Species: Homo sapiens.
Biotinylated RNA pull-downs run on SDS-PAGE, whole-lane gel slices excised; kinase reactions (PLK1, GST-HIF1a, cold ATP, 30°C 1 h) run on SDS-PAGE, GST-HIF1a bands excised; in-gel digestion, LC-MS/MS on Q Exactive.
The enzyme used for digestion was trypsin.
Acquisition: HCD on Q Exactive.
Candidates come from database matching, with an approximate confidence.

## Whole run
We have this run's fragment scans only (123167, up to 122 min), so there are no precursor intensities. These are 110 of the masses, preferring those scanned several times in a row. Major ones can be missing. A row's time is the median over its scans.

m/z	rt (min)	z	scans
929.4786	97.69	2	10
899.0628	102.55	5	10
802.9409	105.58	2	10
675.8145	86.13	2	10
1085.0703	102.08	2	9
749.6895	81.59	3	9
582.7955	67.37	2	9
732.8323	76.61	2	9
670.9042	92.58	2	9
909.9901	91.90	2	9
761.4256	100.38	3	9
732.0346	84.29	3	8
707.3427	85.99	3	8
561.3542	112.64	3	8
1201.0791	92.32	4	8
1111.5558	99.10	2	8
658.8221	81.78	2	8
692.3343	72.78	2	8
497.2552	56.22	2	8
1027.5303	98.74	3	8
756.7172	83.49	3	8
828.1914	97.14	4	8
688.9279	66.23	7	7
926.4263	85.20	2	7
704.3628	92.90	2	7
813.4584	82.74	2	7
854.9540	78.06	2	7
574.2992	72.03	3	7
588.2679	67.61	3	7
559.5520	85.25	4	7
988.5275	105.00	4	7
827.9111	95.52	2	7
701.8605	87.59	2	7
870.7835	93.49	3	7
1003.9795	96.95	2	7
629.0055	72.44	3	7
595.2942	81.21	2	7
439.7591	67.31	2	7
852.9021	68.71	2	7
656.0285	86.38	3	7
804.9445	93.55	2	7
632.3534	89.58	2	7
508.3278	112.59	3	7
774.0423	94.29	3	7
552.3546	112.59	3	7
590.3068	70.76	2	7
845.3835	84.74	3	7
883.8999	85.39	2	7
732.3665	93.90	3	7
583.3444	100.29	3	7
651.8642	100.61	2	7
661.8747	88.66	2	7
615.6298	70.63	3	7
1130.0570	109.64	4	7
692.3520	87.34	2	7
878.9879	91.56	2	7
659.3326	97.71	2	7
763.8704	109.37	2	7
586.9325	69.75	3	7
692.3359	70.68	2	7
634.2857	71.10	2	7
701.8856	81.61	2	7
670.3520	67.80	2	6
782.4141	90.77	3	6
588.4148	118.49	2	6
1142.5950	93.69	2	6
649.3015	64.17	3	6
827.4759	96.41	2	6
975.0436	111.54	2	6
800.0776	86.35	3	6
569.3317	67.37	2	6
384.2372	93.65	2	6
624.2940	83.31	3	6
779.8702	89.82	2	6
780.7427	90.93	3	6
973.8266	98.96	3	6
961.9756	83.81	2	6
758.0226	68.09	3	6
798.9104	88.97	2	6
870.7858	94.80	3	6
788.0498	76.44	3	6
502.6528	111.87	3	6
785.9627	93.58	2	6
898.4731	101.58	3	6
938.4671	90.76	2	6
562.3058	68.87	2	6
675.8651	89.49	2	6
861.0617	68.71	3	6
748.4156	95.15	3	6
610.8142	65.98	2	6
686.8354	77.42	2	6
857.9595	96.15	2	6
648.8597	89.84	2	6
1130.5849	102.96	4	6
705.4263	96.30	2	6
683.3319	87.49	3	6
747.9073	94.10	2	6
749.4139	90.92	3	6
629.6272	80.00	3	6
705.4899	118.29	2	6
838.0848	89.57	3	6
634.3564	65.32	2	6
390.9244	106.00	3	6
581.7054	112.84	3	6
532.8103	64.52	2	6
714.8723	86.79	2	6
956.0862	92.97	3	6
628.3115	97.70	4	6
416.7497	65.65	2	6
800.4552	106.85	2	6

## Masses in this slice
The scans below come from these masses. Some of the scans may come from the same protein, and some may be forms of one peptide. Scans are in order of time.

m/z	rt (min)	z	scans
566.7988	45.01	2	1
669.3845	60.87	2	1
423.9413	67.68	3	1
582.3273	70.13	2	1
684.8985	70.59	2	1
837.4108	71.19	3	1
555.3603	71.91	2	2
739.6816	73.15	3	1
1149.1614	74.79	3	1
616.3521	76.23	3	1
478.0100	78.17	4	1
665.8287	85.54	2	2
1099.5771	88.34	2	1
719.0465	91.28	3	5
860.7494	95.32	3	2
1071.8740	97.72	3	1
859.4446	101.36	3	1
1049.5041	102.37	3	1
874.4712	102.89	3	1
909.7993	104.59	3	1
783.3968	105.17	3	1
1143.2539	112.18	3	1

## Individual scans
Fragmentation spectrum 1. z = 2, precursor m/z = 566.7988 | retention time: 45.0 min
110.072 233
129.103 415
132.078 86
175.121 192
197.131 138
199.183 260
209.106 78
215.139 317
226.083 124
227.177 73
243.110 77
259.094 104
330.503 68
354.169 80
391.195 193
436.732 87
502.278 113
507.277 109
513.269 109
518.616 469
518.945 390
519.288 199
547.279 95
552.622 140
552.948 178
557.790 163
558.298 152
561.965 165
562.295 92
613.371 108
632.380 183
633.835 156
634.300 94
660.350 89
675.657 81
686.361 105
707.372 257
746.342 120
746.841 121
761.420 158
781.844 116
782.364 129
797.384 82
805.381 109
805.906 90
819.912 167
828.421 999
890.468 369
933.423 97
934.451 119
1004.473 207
Assignments:
175.121  y1
391.195  y3
519.288  y4
632.380  y5
761.420  y6
890.468  y7
502.278  y8(2+)
436.732  y7-H2O(2+)
354.169  b3-H2O
215.139  a2
557.790  p-H2O(2+)
Call: EIEELKSER (almost certain)

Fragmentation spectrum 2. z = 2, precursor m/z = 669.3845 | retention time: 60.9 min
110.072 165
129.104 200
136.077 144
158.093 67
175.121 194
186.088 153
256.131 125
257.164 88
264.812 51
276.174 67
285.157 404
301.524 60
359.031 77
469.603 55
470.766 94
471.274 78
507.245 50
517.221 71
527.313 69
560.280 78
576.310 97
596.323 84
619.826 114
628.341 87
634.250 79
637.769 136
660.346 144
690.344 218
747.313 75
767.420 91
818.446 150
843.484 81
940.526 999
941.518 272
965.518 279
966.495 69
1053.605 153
Assignments:
175.121  y1
628.341  y5
843.484  y7
940.526  y8
470.766  y8(2+)
1053.605  y9
527.313  y9(2+)
186.088  b2
285.157  b3
158.093  a2
257.164  a3
Call: NAVLPSKPLQDR (almost certain)

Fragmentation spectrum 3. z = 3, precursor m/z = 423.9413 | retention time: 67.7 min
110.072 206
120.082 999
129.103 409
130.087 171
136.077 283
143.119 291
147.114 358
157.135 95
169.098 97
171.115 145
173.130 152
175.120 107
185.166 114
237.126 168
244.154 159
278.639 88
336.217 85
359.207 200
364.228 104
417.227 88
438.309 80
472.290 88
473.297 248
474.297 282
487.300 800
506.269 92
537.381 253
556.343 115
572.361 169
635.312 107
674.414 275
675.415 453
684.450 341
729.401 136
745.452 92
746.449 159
Assignments:
147.114  y1
487.300  y4
244.154  y4(2+)
473.297  y8(2+)
438.309  b4
537.381  b5
684.450  b6
129.103  y1-H2O
130.087  y1-NH3
120.082  imm. F
Call: KPVIVFVPSRK (almost certain)

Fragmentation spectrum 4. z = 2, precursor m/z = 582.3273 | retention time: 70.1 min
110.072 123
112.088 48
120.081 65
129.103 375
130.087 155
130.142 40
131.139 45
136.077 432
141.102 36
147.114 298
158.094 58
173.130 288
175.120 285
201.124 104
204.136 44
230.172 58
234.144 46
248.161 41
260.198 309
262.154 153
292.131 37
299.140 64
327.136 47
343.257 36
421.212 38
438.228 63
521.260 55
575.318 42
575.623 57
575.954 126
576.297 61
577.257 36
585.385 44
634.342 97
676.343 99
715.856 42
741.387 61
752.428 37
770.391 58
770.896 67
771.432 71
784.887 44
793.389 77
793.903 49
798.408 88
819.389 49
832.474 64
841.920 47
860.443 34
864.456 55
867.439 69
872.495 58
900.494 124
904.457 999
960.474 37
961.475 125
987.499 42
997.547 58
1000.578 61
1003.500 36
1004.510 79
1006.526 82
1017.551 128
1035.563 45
Assignments:
147.114  y1
260.198  y2
1000.578  y9
292.131  b3
676.343  b6
904.457  b8
1017.551  b9
129.103  y1-H2O
130.087  y1-NH3
112.088  imm. R-NH3
136.077  imm. Y
Call: YGAIRDIDLK (almost certain)
Probable second peptide in the scan: SIYYITGESK [z=2] - b2 201.124, y2 234.144, y5 521.260, y6 634.342, b6 741.387, b7 798.408, y8 960.474

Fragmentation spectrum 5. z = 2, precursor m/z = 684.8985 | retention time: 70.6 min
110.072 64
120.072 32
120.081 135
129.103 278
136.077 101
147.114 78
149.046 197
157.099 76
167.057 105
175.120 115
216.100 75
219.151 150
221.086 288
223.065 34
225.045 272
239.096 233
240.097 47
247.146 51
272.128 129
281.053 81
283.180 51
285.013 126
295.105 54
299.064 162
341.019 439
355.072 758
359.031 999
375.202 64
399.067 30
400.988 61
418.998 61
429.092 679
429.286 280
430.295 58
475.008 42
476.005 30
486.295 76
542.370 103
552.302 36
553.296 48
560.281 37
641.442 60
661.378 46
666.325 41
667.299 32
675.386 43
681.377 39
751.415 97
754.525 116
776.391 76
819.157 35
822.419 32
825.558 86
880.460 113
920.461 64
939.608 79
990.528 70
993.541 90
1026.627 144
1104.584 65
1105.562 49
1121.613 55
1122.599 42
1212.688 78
Assignments:
147.114  y1
429.286  y4
542.370  y5
641.442  y6
754.525  y7
825.558  y8
939.608  y9
1026.627  y10
157.099  b2
272.128  b3
129.103  a2
Call: GVDASNALVLPGKK (almost certain)
Probable second peptide in the scan: FVQLEGAHPLEK [z=2] - b2 247.146, y4 486.295, y7 751.415, y8 880.460, y9 993.541

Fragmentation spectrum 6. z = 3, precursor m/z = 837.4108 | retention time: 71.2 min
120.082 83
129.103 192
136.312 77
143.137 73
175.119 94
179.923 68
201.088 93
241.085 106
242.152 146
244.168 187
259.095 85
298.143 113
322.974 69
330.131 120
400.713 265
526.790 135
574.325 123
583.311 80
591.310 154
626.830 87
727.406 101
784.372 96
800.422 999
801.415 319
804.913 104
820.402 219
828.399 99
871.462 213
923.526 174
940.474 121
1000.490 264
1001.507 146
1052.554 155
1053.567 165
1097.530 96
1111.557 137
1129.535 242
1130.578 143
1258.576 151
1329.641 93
Assignments:
244.168  y2
574.325  y6
800.422  y8
400.713  y8(2+)
871.462  y9
1000.490  y10
1129.535  y11
1258.576  y12
1329.641  y13
242.152  b2
727.406  b6
923.526  b8
526.790  b9(2+)
591.310  b10(2+)
626.830  b11(2+)
820.402  b14(2+)
129.103  y1-H2O
201.088  int. EA
241.085  int. EE-H2O
259.095  int. EE
298.143  int. EAP
330.131  int. EEA
Call: IQVKEEPVEEAEEEAPEASTAPK (almost certain)

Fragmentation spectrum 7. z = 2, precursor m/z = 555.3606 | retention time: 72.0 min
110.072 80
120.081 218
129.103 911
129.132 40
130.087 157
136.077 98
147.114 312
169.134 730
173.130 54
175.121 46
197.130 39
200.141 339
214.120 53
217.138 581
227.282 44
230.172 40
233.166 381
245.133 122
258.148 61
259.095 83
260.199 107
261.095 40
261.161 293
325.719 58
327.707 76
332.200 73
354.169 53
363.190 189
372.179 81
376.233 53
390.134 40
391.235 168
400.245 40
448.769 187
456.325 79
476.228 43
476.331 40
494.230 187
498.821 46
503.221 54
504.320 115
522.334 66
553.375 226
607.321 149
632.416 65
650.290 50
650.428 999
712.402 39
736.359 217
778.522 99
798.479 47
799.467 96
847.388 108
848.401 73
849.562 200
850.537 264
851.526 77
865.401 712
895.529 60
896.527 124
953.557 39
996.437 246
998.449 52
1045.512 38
Assignments:
147.114  y1
260.199  y2
456.325  y4
553.375  y5
650.428  y6
325.719  y6(2+)
778.522  y7
849.562  y8
498.821  y9(2+)
261.161  b2
332.200  b3
327.707  b6(2+)
376.233  b7(2+)
850.537  b8
129.103  y1-H2O
130.087  y1-NH3
233.166  a2
391.235  int. PPPV
504.320  int. PPPVI
120.081  imm. F
Call: LFAKPPPVIK (almost certain)

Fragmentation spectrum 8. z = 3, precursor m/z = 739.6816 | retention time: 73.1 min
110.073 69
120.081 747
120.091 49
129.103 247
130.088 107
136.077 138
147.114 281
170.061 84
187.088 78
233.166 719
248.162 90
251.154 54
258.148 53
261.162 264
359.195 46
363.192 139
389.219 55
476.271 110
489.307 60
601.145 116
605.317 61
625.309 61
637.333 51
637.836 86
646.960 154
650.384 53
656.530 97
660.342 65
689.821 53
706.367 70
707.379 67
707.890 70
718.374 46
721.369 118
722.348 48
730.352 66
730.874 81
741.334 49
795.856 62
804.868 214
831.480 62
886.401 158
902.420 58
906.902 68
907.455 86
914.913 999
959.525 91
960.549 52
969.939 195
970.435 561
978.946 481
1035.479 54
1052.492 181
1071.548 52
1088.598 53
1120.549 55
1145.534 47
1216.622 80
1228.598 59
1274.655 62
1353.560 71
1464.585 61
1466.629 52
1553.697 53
Assignments:
147.114  y1
363.192  y3
476.271  y4
605.317  y5
706.367  y6
1120.549  y9
625.309  y10(2+)
689.821  y11(2+)
804.868  y13(2+)
886.401  y14(2+)
914.913  y15(2+)
978.946  y16(2+)
1052.492  y17(2+)
261.162  b2
389.219  b3
129.103  y1-H2O
130.088  y1-NH3
258.148  y2-H2O
795.856  y13-H2O(2+)
969.939  y16-H2O(2+)
970.435  y16-NH3(2+)
233.166  a2
120.081  imm. F
136.077  imm. Y
Call: LFQGYETEEREETELSEK (almost certain)

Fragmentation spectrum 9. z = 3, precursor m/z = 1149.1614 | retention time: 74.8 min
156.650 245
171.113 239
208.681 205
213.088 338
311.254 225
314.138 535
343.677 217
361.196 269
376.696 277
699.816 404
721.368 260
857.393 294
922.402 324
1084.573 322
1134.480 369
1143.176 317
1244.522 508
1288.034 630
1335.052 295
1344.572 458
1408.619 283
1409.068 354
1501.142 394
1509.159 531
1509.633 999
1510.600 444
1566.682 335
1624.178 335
Assignments:
721.368  y5
361.196  y5(2+)
699.816  y12(2+)
857.393  y14(2+)
1344.572  y23(2+)
1408.619  y24(2+)
1509.159  y26(2+)
314.138  b3
1509.633  y13-H2O
1134.480  y19-NH3(2+)
171.113  a2
Call: TPDLSNQNSSDQANEEWETASESSDFNERR at M+2 (less likely); else TPDLSNQNSSDQAN[Deamidated]EEWETASESSDFNERR at M+1 (less likely); else TPDLSN[Deamidated]QNSSDQANEEWETASESSDFNERR at M+1 (less likely); else TPDLSNQNSSDQ[Deamidated]ANEEWETASESSDFNERR at M+1 (less likely)
A deamidated peptide is hard to tell from a heavier isotope of the unmodified one.

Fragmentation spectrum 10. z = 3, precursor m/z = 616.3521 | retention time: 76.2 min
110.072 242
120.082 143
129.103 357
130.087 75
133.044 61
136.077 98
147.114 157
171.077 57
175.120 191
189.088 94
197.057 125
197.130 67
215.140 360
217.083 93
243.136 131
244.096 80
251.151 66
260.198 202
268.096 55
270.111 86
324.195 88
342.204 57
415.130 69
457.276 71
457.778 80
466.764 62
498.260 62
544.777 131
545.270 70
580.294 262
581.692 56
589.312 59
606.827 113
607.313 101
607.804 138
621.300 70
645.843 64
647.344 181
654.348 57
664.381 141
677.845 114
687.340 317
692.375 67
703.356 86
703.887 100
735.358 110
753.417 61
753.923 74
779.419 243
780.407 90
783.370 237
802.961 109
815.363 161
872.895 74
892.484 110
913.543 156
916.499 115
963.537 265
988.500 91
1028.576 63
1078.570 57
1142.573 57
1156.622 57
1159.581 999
Assignments:
147.114  y1
260.198  y2
913.543  y8
457.276  y8(2+)
1028.576  y9
1156.622  y10
647.344  y11(2+)
703.887  y12(2+)
753.417  y13(2+)
802.961  y14(2+)
243.136  b2
342.204  b3
129.103  y1-H2O
130.087  y1-NH3
324.195  b3-H2O
916.499  b8-H2O
1142.573  b10-H2O
607.313  b11-H2O(2+)
607.804  b11-NH3(2+)
215.140  a2
654.348  int. PEALKD
110.072  imm. H
457.778  y8(2+) 13C
753.923  y13(2+) 13C
Call: EIVVIHQDPEALKDIK (almost certain)

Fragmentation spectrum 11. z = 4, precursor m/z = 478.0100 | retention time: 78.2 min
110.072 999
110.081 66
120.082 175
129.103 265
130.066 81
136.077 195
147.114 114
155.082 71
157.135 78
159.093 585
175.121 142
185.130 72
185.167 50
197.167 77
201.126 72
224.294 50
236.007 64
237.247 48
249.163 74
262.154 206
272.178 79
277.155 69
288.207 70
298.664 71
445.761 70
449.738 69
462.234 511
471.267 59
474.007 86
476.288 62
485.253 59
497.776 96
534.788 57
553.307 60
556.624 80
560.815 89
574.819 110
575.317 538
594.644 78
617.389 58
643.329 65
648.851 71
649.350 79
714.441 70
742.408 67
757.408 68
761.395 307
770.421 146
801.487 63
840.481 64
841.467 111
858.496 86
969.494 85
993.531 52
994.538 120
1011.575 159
Assignments:
175.121  y1
262.154  y2
462.234  y4
575.317  y5
761.395  y6
449.738  y7(2+)
969.494  y8
485.253  y8(2+)
534.788  y9(2+)
648.851  y11(2+)
556.624  y14(3+)
476.288  b4
742.408  b6
841.467  b7
1011.575  b9
574.819  b10(2+)
298.664  b5-NH3(2+)
994.538  b9-NH3
497.776  b9-NH3(2+)
157.135  int. IA-CO
185.130  int. IA
249.163  int. LY-CO
277.155  int. LY
110.072  imm. H
136.077  imm. Y
159.093  imm. W
649.350  y11(2+) 13C
Call: KLYAHEVVAHWIAESR (almost certain)

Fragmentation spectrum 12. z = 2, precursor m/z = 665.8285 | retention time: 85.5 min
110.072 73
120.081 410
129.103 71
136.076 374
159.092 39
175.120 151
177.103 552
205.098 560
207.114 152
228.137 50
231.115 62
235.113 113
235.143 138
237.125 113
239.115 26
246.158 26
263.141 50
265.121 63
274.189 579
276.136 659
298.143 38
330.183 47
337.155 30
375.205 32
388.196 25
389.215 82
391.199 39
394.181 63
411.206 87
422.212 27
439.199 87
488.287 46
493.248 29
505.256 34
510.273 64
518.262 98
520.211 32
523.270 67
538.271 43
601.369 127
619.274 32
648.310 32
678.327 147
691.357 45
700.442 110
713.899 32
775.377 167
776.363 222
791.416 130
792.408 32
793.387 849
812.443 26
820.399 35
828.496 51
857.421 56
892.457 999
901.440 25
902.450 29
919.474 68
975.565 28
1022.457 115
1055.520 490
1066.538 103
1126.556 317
Assignments:
175.120  y1
274.189  y2
389.215  y3
518.262  y4
793.387  y6
892.457  y7
1055.520  y8
1126.556  y9
205.098  b2
276.136  b3
439.199  b4
538.271  b5
775.377  y6-H2O
776.363  y6-NH3
388.196  y6-H2O(2+)
177.103  a2
411.206  a4
510.273  a5
228.137  int. VQ
235.143  int. YV-CO
263.141  int. YV
375.205  int. VQF
391.199  int. YVQ
520.211  int. QFED
120.081  imm. F
136.076  imm. Y
Call: GFAYVQFEDVR (almost certain)

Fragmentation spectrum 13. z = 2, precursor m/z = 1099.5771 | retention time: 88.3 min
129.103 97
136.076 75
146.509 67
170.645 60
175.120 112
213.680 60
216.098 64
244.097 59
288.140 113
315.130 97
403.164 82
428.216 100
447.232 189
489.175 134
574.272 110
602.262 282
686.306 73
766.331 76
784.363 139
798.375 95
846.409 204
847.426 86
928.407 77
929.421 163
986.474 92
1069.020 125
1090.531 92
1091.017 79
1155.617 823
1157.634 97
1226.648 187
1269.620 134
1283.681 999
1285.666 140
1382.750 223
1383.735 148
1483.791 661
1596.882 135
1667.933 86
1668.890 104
Assignments:
175.120  y1
447.232  y5
846.409  y9
1155.617  y12
1226.648  y13
1283.681  y14
1382.750  y15
1483.791  y16
1596.882  y17
1667.933  y18
288.140  b2
403.164  b3
602.262  b5
798.375  b7-H2O
129.103  a1
315.130  int. DQA
428.216  int. DQAI
Call: [Carbamyl]-IMDQAITVGAPVIGLNDSGGAR (more likely than not)

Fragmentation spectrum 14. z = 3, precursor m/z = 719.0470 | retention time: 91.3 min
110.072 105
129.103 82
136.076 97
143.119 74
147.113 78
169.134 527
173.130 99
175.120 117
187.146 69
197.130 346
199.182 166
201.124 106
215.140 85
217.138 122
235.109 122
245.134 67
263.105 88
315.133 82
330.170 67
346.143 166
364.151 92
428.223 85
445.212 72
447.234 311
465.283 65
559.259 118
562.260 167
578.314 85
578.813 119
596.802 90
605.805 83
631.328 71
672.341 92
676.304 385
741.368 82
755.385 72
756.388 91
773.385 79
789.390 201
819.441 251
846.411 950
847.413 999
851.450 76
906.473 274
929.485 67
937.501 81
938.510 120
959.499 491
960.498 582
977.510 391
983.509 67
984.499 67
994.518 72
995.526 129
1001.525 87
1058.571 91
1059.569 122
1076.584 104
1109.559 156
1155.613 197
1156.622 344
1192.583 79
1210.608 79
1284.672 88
Assignments:
175.120  y1
447.234  y5
562.260  y6
676.304  y7
789.390  y8
846.411  y9
959.499  y10
1058.571  y11
1155.613  y12
578.314  y12(2+)
245.134  b2
559.259  b5
672.341  b6
773.385  b7
929.485  b9
755.385  b7-H2O
217.138  a2
315.133  int. DQA
578.813  y12(2+) 13C
847.413  y9 13C
960.498  y10 13C
Call: IMDQAITVGAPVIGLNDSGGAR (almost certain)

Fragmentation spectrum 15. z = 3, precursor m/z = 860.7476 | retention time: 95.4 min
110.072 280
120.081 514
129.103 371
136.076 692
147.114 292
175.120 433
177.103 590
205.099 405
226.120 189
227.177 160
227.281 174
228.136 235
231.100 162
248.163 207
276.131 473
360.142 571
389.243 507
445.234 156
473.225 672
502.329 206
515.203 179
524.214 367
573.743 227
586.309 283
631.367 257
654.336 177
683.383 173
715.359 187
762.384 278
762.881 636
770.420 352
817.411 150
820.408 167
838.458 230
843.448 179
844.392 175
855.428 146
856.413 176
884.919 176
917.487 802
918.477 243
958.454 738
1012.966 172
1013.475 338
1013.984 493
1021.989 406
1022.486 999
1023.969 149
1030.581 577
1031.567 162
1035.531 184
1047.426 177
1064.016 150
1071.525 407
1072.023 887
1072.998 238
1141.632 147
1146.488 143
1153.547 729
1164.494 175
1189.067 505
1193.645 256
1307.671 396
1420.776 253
Compared with scan 12, this peptide measures about 1249.58 Da heavier. The peaks in common include that scan's b2, b3 and y1.
Assignments:
175.120  y1
654.336  y5
838.458  y7
1153.547  y10
762.384  y13(2+)
1021.989  y17(2+)
1071.525  y18(2+)
205.099  b2
276.131  b3
1012.966  y17-H2O(2+)
1013.475  y17-NH3(2+)
1023.969  b18-NH3(2+)
177.103  a2
110.072  imm. H
120.081  imm. F
136.076  imm. Y
1013.984  y17-NH3(2+) 13C
1072.023  y18(2+) 13C
Call: GFAYVQFEDVRDAEDALHNLDR (highly likely)

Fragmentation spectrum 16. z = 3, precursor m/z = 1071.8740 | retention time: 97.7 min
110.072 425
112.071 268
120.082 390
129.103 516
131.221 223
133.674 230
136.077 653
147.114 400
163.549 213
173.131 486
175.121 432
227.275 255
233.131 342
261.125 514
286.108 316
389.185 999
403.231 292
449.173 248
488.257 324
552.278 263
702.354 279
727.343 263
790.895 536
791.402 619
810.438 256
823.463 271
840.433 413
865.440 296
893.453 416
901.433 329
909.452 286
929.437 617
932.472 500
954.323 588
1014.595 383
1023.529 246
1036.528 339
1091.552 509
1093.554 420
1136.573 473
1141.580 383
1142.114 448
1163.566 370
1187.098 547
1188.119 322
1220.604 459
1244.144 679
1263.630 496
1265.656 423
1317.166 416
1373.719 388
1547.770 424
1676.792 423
Assignments:
147.114  y1
932.472  y9
1676.792  y16
1136.573  y22(2+)
1187.098  y23(2+)
1317.166  y25(2+)
1373.719  y26(2+)
727.343  b6
1091.552  b20(2+)
129.103  y1-H2O
286.108  b3-H2O
449.173  b4-H2O
120.082  imm. F
136.077  imm. Y
Call: DTSYLFITGPDVVKSVTNEDVTQEELGGAK at M+1 (highly likely)

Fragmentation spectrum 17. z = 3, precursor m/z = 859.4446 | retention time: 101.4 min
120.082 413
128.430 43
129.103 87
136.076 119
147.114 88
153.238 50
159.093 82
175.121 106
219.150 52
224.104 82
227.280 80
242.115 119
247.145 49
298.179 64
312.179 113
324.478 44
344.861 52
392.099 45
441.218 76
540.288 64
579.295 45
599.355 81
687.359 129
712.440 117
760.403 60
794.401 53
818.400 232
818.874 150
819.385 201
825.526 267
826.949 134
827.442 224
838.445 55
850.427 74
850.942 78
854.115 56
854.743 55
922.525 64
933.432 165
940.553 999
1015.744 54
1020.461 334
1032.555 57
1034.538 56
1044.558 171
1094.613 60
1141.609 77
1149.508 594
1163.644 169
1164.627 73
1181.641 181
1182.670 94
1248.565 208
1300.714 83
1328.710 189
Assignments:
175.121  y1
312.179  y2
441.218  y3
540.288  y4
687.359  y5
818.400  y6
933.432  y7
1020.461  y8
1149.508  y9
1248.565  y10
818.874  y14(2+)
599.355  b5
712.440  b6
825.526  b7
940.553  b8
1094.613  b10
1181.641  b11
1328.710  b12
922.525  b8-H2O
1163.644  b11-H2O
1164.627  b11-NH3
219.150  int. FV-CO
224.104  int. PGS-H2O
242.115  int. PGS
247.145  int. FV
120.082  imm. F
Call: ERISLLLDPGSFVESDMFVEHR (highly likely)

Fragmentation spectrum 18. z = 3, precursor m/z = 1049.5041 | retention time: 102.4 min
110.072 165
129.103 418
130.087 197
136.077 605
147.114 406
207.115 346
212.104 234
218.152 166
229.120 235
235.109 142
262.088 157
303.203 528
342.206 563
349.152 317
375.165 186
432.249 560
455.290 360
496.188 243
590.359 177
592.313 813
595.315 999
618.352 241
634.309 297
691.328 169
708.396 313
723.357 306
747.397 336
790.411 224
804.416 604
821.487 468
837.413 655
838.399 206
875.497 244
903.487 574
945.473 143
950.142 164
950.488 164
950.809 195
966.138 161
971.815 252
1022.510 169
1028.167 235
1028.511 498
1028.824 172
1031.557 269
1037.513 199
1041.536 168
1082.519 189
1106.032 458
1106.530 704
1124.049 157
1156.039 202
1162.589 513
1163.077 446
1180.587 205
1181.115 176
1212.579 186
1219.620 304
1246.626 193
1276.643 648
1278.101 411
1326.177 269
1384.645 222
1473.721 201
Assignments:
147.114  y1
218.152  y2
592.313  y5
723.357  y6
837.413  y13(2+)
1037.513  y17(2+)
1106.032  y18(2+)
1162.589  y19(2+)
1276.643  y21(2+)
1326.177  y22(2+)
235.109  b2
349.152  b3
496.188  b4
1473.721  b13
1156.039  b19(2+)
1212.579  b20(2+)
1278.101  b21(2+)
129.103  y1-H2O
130.087  y1-NH3
1028.511  y17-H2O(2+)
1082.519  b18-H2O(2+)
207.115  a2
342.206  int. DII
110.072  imm. H
136.077  imm. Y
1106.530  y18(2+) 13C
Call: AYNM[Oxidation]VDIIHSVVDEREFFEIMPNYAK (almost certain)

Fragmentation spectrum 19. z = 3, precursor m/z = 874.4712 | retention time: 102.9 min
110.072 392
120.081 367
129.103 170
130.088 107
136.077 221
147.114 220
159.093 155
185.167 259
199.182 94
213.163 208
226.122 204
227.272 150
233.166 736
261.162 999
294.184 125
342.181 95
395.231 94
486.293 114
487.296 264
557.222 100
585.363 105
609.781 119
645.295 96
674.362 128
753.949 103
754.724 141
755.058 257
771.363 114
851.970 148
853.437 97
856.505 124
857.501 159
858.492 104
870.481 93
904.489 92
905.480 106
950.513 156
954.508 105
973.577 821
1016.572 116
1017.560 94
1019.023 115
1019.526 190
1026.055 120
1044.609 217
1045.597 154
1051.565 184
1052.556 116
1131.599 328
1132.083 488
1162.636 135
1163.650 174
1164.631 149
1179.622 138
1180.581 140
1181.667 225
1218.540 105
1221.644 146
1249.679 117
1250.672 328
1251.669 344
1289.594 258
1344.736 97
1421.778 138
Assignments:
147.114  y1
294.184  y2
395.231  y3
973.577  y9
487.296  y9(2+)
1044.609  y10
1181.667  y11
1344.736  y12
954.508  y17(2+)
1019.023  y18(2+)
1131.599  y20(2+)
754.724  y20(3+)
261.162  b2
129.103  y1-H2O
130.088  y1-NH3
1163.650  y11-H2O
1164.631  y11-NH3
233.166  a2
226.122  int. PQ
557.222  int. PQESD
110.072  imm. H
120.081  imm. F
136.077  imm. Y
755.058  y20(3+) 13C
1019.526  y18(2+) 13C
Call: LFVPQESDTLFYHAPPLSAITFK (highly likely)

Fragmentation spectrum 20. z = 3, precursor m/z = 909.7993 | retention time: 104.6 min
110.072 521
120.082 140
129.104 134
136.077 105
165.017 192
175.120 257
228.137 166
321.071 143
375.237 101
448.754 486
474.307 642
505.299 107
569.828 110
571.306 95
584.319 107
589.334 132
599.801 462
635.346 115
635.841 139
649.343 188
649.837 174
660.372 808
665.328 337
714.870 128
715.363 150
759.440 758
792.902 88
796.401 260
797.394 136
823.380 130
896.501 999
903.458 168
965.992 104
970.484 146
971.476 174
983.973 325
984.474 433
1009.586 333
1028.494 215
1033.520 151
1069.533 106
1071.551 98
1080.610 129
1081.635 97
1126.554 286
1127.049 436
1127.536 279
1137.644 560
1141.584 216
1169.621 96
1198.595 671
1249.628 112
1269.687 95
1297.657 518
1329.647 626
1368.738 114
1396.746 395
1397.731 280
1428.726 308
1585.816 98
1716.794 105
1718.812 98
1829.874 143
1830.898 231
Assignments: -
Call: unidentified

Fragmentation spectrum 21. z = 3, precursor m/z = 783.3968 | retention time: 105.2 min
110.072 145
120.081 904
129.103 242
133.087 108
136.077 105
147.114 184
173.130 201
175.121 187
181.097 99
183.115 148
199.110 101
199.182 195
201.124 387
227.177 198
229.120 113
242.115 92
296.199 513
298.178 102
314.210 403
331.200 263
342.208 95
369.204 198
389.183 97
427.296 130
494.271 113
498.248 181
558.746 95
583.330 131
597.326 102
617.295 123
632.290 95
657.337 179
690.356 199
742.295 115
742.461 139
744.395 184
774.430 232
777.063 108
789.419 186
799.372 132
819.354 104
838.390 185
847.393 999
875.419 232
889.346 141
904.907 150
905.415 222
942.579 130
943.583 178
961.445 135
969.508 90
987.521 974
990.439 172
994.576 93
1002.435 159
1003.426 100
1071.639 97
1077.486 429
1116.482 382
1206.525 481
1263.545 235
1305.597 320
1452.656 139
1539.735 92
Assignments:
175.121  y1
369.204  y2
498.248  y3
744.395  y5
875.419  y6
990.439  y7
1077.486  y8
1206.525  y9
1305.597  y10
1452.656  y11
847.393  y14(2+)
904.907  y15(2+)
961.445  y16(2+)
201.124  b2
314.210  b3
427.296  b4
838.390  y14-H2O(2+)
183.115  b2-H2O
296.199  b3-H2O
173.130  a2
199.182  int. LL-CO
227.177  int. LL
229.120  int. LD
242.115  int. PGS
389.183  int. PGSF
617.295  int. PGSFVE
110.072  imm. H
120.081  imm. F
905.415  y15(2+) 13C
Call: ISLLLDPGSFVESDMFVEH[Carbamidomethyl]R (highly likely)

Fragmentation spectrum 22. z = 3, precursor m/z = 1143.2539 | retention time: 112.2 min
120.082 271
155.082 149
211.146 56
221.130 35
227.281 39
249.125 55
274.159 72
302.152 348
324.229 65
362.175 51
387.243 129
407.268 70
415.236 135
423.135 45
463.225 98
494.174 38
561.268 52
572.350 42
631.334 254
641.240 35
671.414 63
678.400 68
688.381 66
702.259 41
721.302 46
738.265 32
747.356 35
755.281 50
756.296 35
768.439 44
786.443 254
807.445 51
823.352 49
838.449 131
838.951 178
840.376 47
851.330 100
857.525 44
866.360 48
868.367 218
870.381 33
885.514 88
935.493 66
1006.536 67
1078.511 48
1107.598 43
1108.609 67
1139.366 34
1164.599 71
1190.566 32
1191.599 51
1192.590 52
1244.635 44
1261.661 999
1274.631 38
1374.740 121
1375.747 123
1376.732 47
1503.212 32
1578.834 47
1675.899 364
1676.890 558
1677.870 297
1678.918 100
Assignments:
678.400  y6
807.445  y7
935.493  y8
1006.536  y9
1107.598  y10
1164.599  y11
1261.661  y12
631.334  y12(2+)
1374.740  y13
1578.834  y15
1675.899  y16
838.449  y16(2+)
423.135  b3
494.174  b4
641.240  b5
755.281  b6
868.367  b7
1078.511  b9
1191.599  b10
1244.635  y12-NH3
738.265  b6-NH3
851.330  b7-NH3
1274.631  b11-H2O
840.376  a7
155.082  int. PG
211.146  int. IP
221.130  int. TF-CO
249.125  int. TF
302.152  int. PGF
324.229  int. IPL
362.175  int. FVD
415.236  int. PGFL
463.225  int. TFVD
572.350  int. PLITF
671.414  int. PLITFV
120.082  imm. F
838.951  y16(2+) 13C
1375.747  y13 13C
1676.890  y16 13C
Call: FC[Carbamidomethyl]DAFNIPLITFVDVPGFLPGTAQEYGGIIR (almost certain)

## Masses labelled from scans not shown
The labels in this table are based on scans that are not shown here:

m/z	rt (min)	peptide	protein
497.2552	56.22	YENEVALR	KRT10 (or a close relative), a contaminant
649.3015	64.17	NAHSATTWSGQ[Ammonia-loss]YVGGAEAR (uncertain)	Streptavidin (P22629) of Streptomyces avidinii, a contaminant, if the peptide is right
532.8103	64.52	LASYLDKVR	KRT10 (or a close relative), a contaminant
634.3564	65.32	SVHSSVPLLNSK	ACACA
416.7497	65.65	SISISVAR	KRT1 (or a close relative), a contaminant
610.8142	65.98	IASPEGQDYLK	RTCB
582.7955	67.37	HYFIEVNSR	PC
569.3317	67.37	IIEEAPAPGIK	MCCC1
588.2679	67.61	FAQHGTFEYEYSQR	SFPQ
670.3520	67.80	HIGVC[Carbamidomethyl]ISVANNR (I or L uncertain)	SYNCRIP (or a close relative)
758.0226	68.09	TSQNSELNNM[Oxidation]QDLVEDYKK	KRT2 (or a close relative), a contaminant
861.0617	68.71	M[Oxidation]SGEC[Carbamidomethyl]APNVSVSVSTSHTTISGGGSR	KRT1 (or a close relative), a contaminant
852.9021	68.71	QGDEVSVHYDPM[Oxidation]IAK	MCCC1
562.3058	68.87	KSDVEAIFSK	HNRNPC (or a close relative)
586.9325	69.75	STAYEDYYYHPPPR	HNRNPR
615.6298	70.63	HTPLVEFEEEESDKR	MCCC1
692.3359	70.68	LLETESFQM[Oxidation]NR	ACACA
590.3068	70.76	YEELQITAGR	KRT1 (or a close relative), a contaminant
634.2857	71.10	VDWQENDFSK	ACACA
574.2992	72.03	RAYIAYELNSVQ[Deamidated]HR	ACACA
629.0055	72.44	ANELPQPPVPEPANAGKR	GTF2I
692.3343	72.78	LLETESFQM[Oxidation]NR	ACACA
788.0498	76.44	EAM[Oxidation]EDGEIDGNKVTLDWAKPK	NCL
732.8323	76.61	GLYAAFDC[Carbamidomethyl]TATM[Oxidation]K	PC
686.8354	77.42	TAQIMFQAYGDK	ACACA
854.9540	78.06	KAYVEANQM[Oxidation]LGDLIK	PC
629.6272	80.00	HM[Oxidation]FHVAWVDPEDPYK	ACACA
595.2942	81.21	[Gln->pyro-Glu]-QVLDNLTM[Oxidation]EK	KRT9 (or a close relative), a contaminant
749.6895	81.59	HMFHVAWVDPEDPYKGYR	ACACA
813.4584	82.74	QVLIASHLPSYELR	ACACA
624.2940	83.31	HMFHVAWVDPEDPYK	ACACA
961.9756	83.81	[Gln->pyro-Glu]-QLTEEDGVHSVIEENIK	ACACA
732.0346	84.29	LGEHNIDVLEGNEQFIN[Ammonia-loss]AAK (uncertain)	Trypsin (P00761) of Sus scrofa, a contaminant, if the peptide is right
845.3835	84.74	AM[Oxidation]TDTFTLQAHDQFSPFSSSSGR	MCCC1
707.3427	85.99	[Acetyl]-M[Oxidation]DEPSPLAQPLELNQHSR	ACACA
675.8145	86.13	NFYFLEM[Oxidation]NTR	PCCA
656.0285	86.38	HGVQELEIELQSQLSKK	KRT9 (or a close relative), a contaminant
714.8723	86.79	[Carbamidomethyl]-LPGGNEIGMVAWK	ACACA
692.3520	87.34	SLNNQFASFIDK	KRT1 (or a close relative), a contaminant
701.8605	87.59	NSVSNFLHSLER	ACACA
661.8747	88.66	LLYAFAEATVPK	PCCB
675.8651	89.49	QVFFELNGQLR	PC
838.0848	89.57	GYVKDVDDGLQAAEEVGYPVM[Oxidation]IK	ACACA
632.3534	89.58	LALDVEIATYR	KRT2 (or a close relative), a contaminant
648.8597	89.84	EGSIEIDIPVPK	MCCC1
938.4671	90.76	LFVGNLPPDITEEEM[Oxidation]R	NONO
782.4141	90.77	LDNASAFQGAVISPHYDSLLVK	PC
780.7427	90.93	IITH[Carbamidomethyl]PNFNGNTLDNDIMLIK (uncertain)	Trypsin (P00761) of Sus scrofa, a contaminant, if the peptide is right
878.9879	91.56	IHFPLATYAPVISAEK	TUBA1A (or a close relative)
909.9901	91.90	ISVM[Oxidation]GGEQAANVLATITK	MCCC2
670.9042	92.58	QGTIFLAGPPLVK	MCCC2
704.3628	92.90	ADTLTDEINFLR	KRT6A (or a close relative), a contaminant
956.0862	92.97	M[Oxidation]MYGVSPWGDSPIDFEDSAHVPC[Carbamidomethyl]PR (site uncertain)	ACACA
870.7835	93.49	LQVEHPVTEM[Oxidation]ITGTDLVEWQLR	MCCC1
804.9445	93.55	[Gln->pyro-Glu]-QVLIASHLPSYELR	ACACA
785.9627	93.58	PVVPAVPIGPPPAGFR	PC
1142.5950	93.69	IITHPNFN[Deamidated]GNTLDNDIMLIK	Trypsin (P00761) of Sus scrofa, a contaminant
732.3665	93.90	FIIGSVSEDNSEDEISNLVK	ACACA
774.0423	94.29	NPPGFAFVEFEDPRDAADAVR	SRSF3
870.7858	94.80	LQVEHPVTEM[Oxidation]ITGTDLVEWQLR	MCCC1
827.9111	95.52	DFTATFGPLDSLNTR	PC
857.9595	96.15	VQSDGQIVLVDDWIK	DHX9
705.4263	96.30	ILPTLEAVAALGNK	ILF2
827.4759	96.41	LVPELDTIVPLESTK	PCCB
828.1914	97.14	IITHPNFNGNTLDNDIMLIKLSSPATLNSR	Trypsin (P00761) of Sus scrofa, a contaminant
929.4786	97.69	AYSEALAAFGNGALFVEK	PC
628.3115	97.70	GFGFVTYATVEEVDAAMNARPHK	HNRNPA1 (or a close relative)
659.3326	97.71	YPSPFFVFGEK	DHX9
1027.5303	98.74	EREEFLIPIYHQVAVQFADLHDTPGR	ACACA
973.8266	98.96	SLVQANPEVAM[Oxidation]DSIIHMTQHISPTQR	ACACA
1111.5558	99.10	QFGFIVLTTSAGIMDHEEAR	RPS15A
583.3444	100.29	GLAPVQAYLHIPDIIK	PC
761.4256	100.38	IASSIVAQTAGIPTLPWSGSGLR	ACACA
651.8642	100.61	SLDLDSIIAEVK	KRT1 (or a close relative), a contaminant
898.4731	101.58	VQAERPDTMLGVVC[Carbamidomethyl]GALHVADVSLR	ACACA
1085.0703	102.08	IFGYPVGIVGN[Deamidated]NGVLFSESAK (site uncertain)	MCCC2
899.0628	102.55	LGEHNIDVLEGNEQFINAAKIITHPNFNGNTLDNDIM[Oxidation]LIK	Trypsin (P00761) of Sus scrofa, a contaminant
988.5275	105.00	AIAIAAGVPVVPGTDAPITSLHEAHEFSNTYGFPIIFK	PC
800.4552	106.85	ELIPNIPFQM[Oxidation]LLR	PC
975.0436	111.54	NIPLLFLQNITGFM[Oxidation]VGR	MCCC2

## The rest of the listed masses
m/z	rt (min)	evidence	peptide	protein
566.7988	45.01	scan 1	EIEELKSER	MSL1
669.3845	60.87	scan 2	NAVLPSKPLQDR	ZBTB21
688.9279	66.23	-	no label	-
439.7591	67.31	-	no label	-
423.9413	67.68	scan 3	KPVIVFVPSRK	SNRNP200
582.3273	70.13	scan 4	YGAIRDIDLK	SRSF1
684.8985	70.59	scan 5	GVDASNALVLPGKK	DHX37
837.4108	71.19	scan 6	IQVKEEPVEEAEEEAPEASTAPK	ZBTB21
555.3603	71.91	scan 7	LFAKPPPVIK	DHX37
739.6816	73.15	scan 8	LFQGYETEEREETELSEK	MSL1
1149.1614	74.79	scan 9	TPDLSNQNSSDQANEEWETASESSDFNERR at M+2 (only a guess)	PRRC2C, if the peptide is right
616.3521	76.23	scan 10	EIVVIHQDPEALKDIK	IARS1
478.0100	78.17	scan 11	KLYAHEVVAHWIAESR	ACAD11
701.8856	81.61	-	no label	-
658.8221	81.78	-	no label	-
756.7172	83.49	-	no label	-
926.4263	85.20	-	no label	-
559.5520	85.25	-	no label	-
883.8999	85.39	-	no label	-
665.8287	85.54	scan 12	GFAYVQFEDVR	SRSF10 (or a close relative)
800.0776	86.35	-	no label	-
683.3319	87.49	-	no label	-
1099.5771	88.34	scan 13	[Carbamyl]-IMDQAITVGAPVIGLNDSGGAR (uncertain)	PCCB, if the peptide is right
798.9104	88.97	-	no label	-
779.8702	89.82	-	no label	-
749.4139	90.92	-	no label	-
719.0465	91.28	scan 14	IMDQAITVGAPVIGLNDSGGAR	PCCB
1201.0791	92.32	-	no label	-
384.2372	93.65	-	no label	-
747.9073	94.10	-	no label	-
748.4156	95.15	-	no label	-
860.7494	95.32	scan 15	GFAYVQFEDVRDAEDALHNLDR	SRSF10
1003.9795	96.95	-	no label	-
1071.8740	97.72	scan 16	DTSYLFITGPDVVKSVTNEDVTQEELGGAK at M+1	PCCB
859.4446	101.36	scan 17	ERISLLLDPGSFVESDMFVEHR	PCCB
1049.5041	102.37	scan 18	AYNM[Oxidation]VDIIHSVVDEREFFEIMPNYAK	PCCB
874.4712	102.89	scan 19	LFVPQESDTLFYHAPPLSAITFK	ZBTB21
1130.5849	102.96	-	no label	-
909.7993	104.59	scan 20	no label	-
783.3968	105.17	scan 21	ISLLLDPGSFVESDMFVEH[Carbamidomethyl]R	PCCB
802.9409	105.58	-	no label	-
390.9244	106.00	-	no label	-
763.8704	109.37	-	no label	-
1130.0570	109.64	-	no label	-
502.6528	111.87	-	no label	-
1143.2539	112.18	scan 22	FC[Carbamidomethyl]DAFNIPLITFVDVPGFLPGTAQEYGGIIR	PCCB
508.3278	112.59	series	probably a PEG-type polymer or detergent, one of a series with steps of C2H4O	-
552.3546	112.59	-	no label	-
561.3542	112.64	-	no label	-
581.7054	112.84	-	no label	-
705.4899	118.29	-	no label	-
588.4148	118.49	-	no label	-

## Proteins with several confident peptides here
- Scans 1 and 8: 2 peptides of Male-specific lethal 1 homolog (MSL1, Q68DK7). These scans cover residues 246-254 and 282-299 of its 614 residues.
- Scans 2, 6 and 19: 3 peptides of Zinc finger and BTB domain-containing protein 21 (ZBTB21, Q9ULJ3). These scans cover residues 238-249, 876-898 and 1018-1040 of its 1066 residues.
- Scans 5 and 7: 2 peptides of Probable ATP-dependent RNA helicase DHX37 (DHX37, Q8IY37). These scans cover residues 42-55 and 422-431 of its 1157 residues.
- Scans 12 and 15: 2 peptides of Serine/arginine-rich splicing factor 10 (SRSF10, O75494). These scans cover residues 52-73 of its 262 residues. 1 of the peptides could also come from a close relative.
- Scans 14, 16, 17, 18, 21 and 22: 6 peptides of Propionyl-CoA carboxylase beta chain, mitochondrial (PCCB, P05166). These scans cover residues 68-89, 144-165, 219-248, 313-338 and 380-410 of its 539 residues. Scan 13 may belong here too.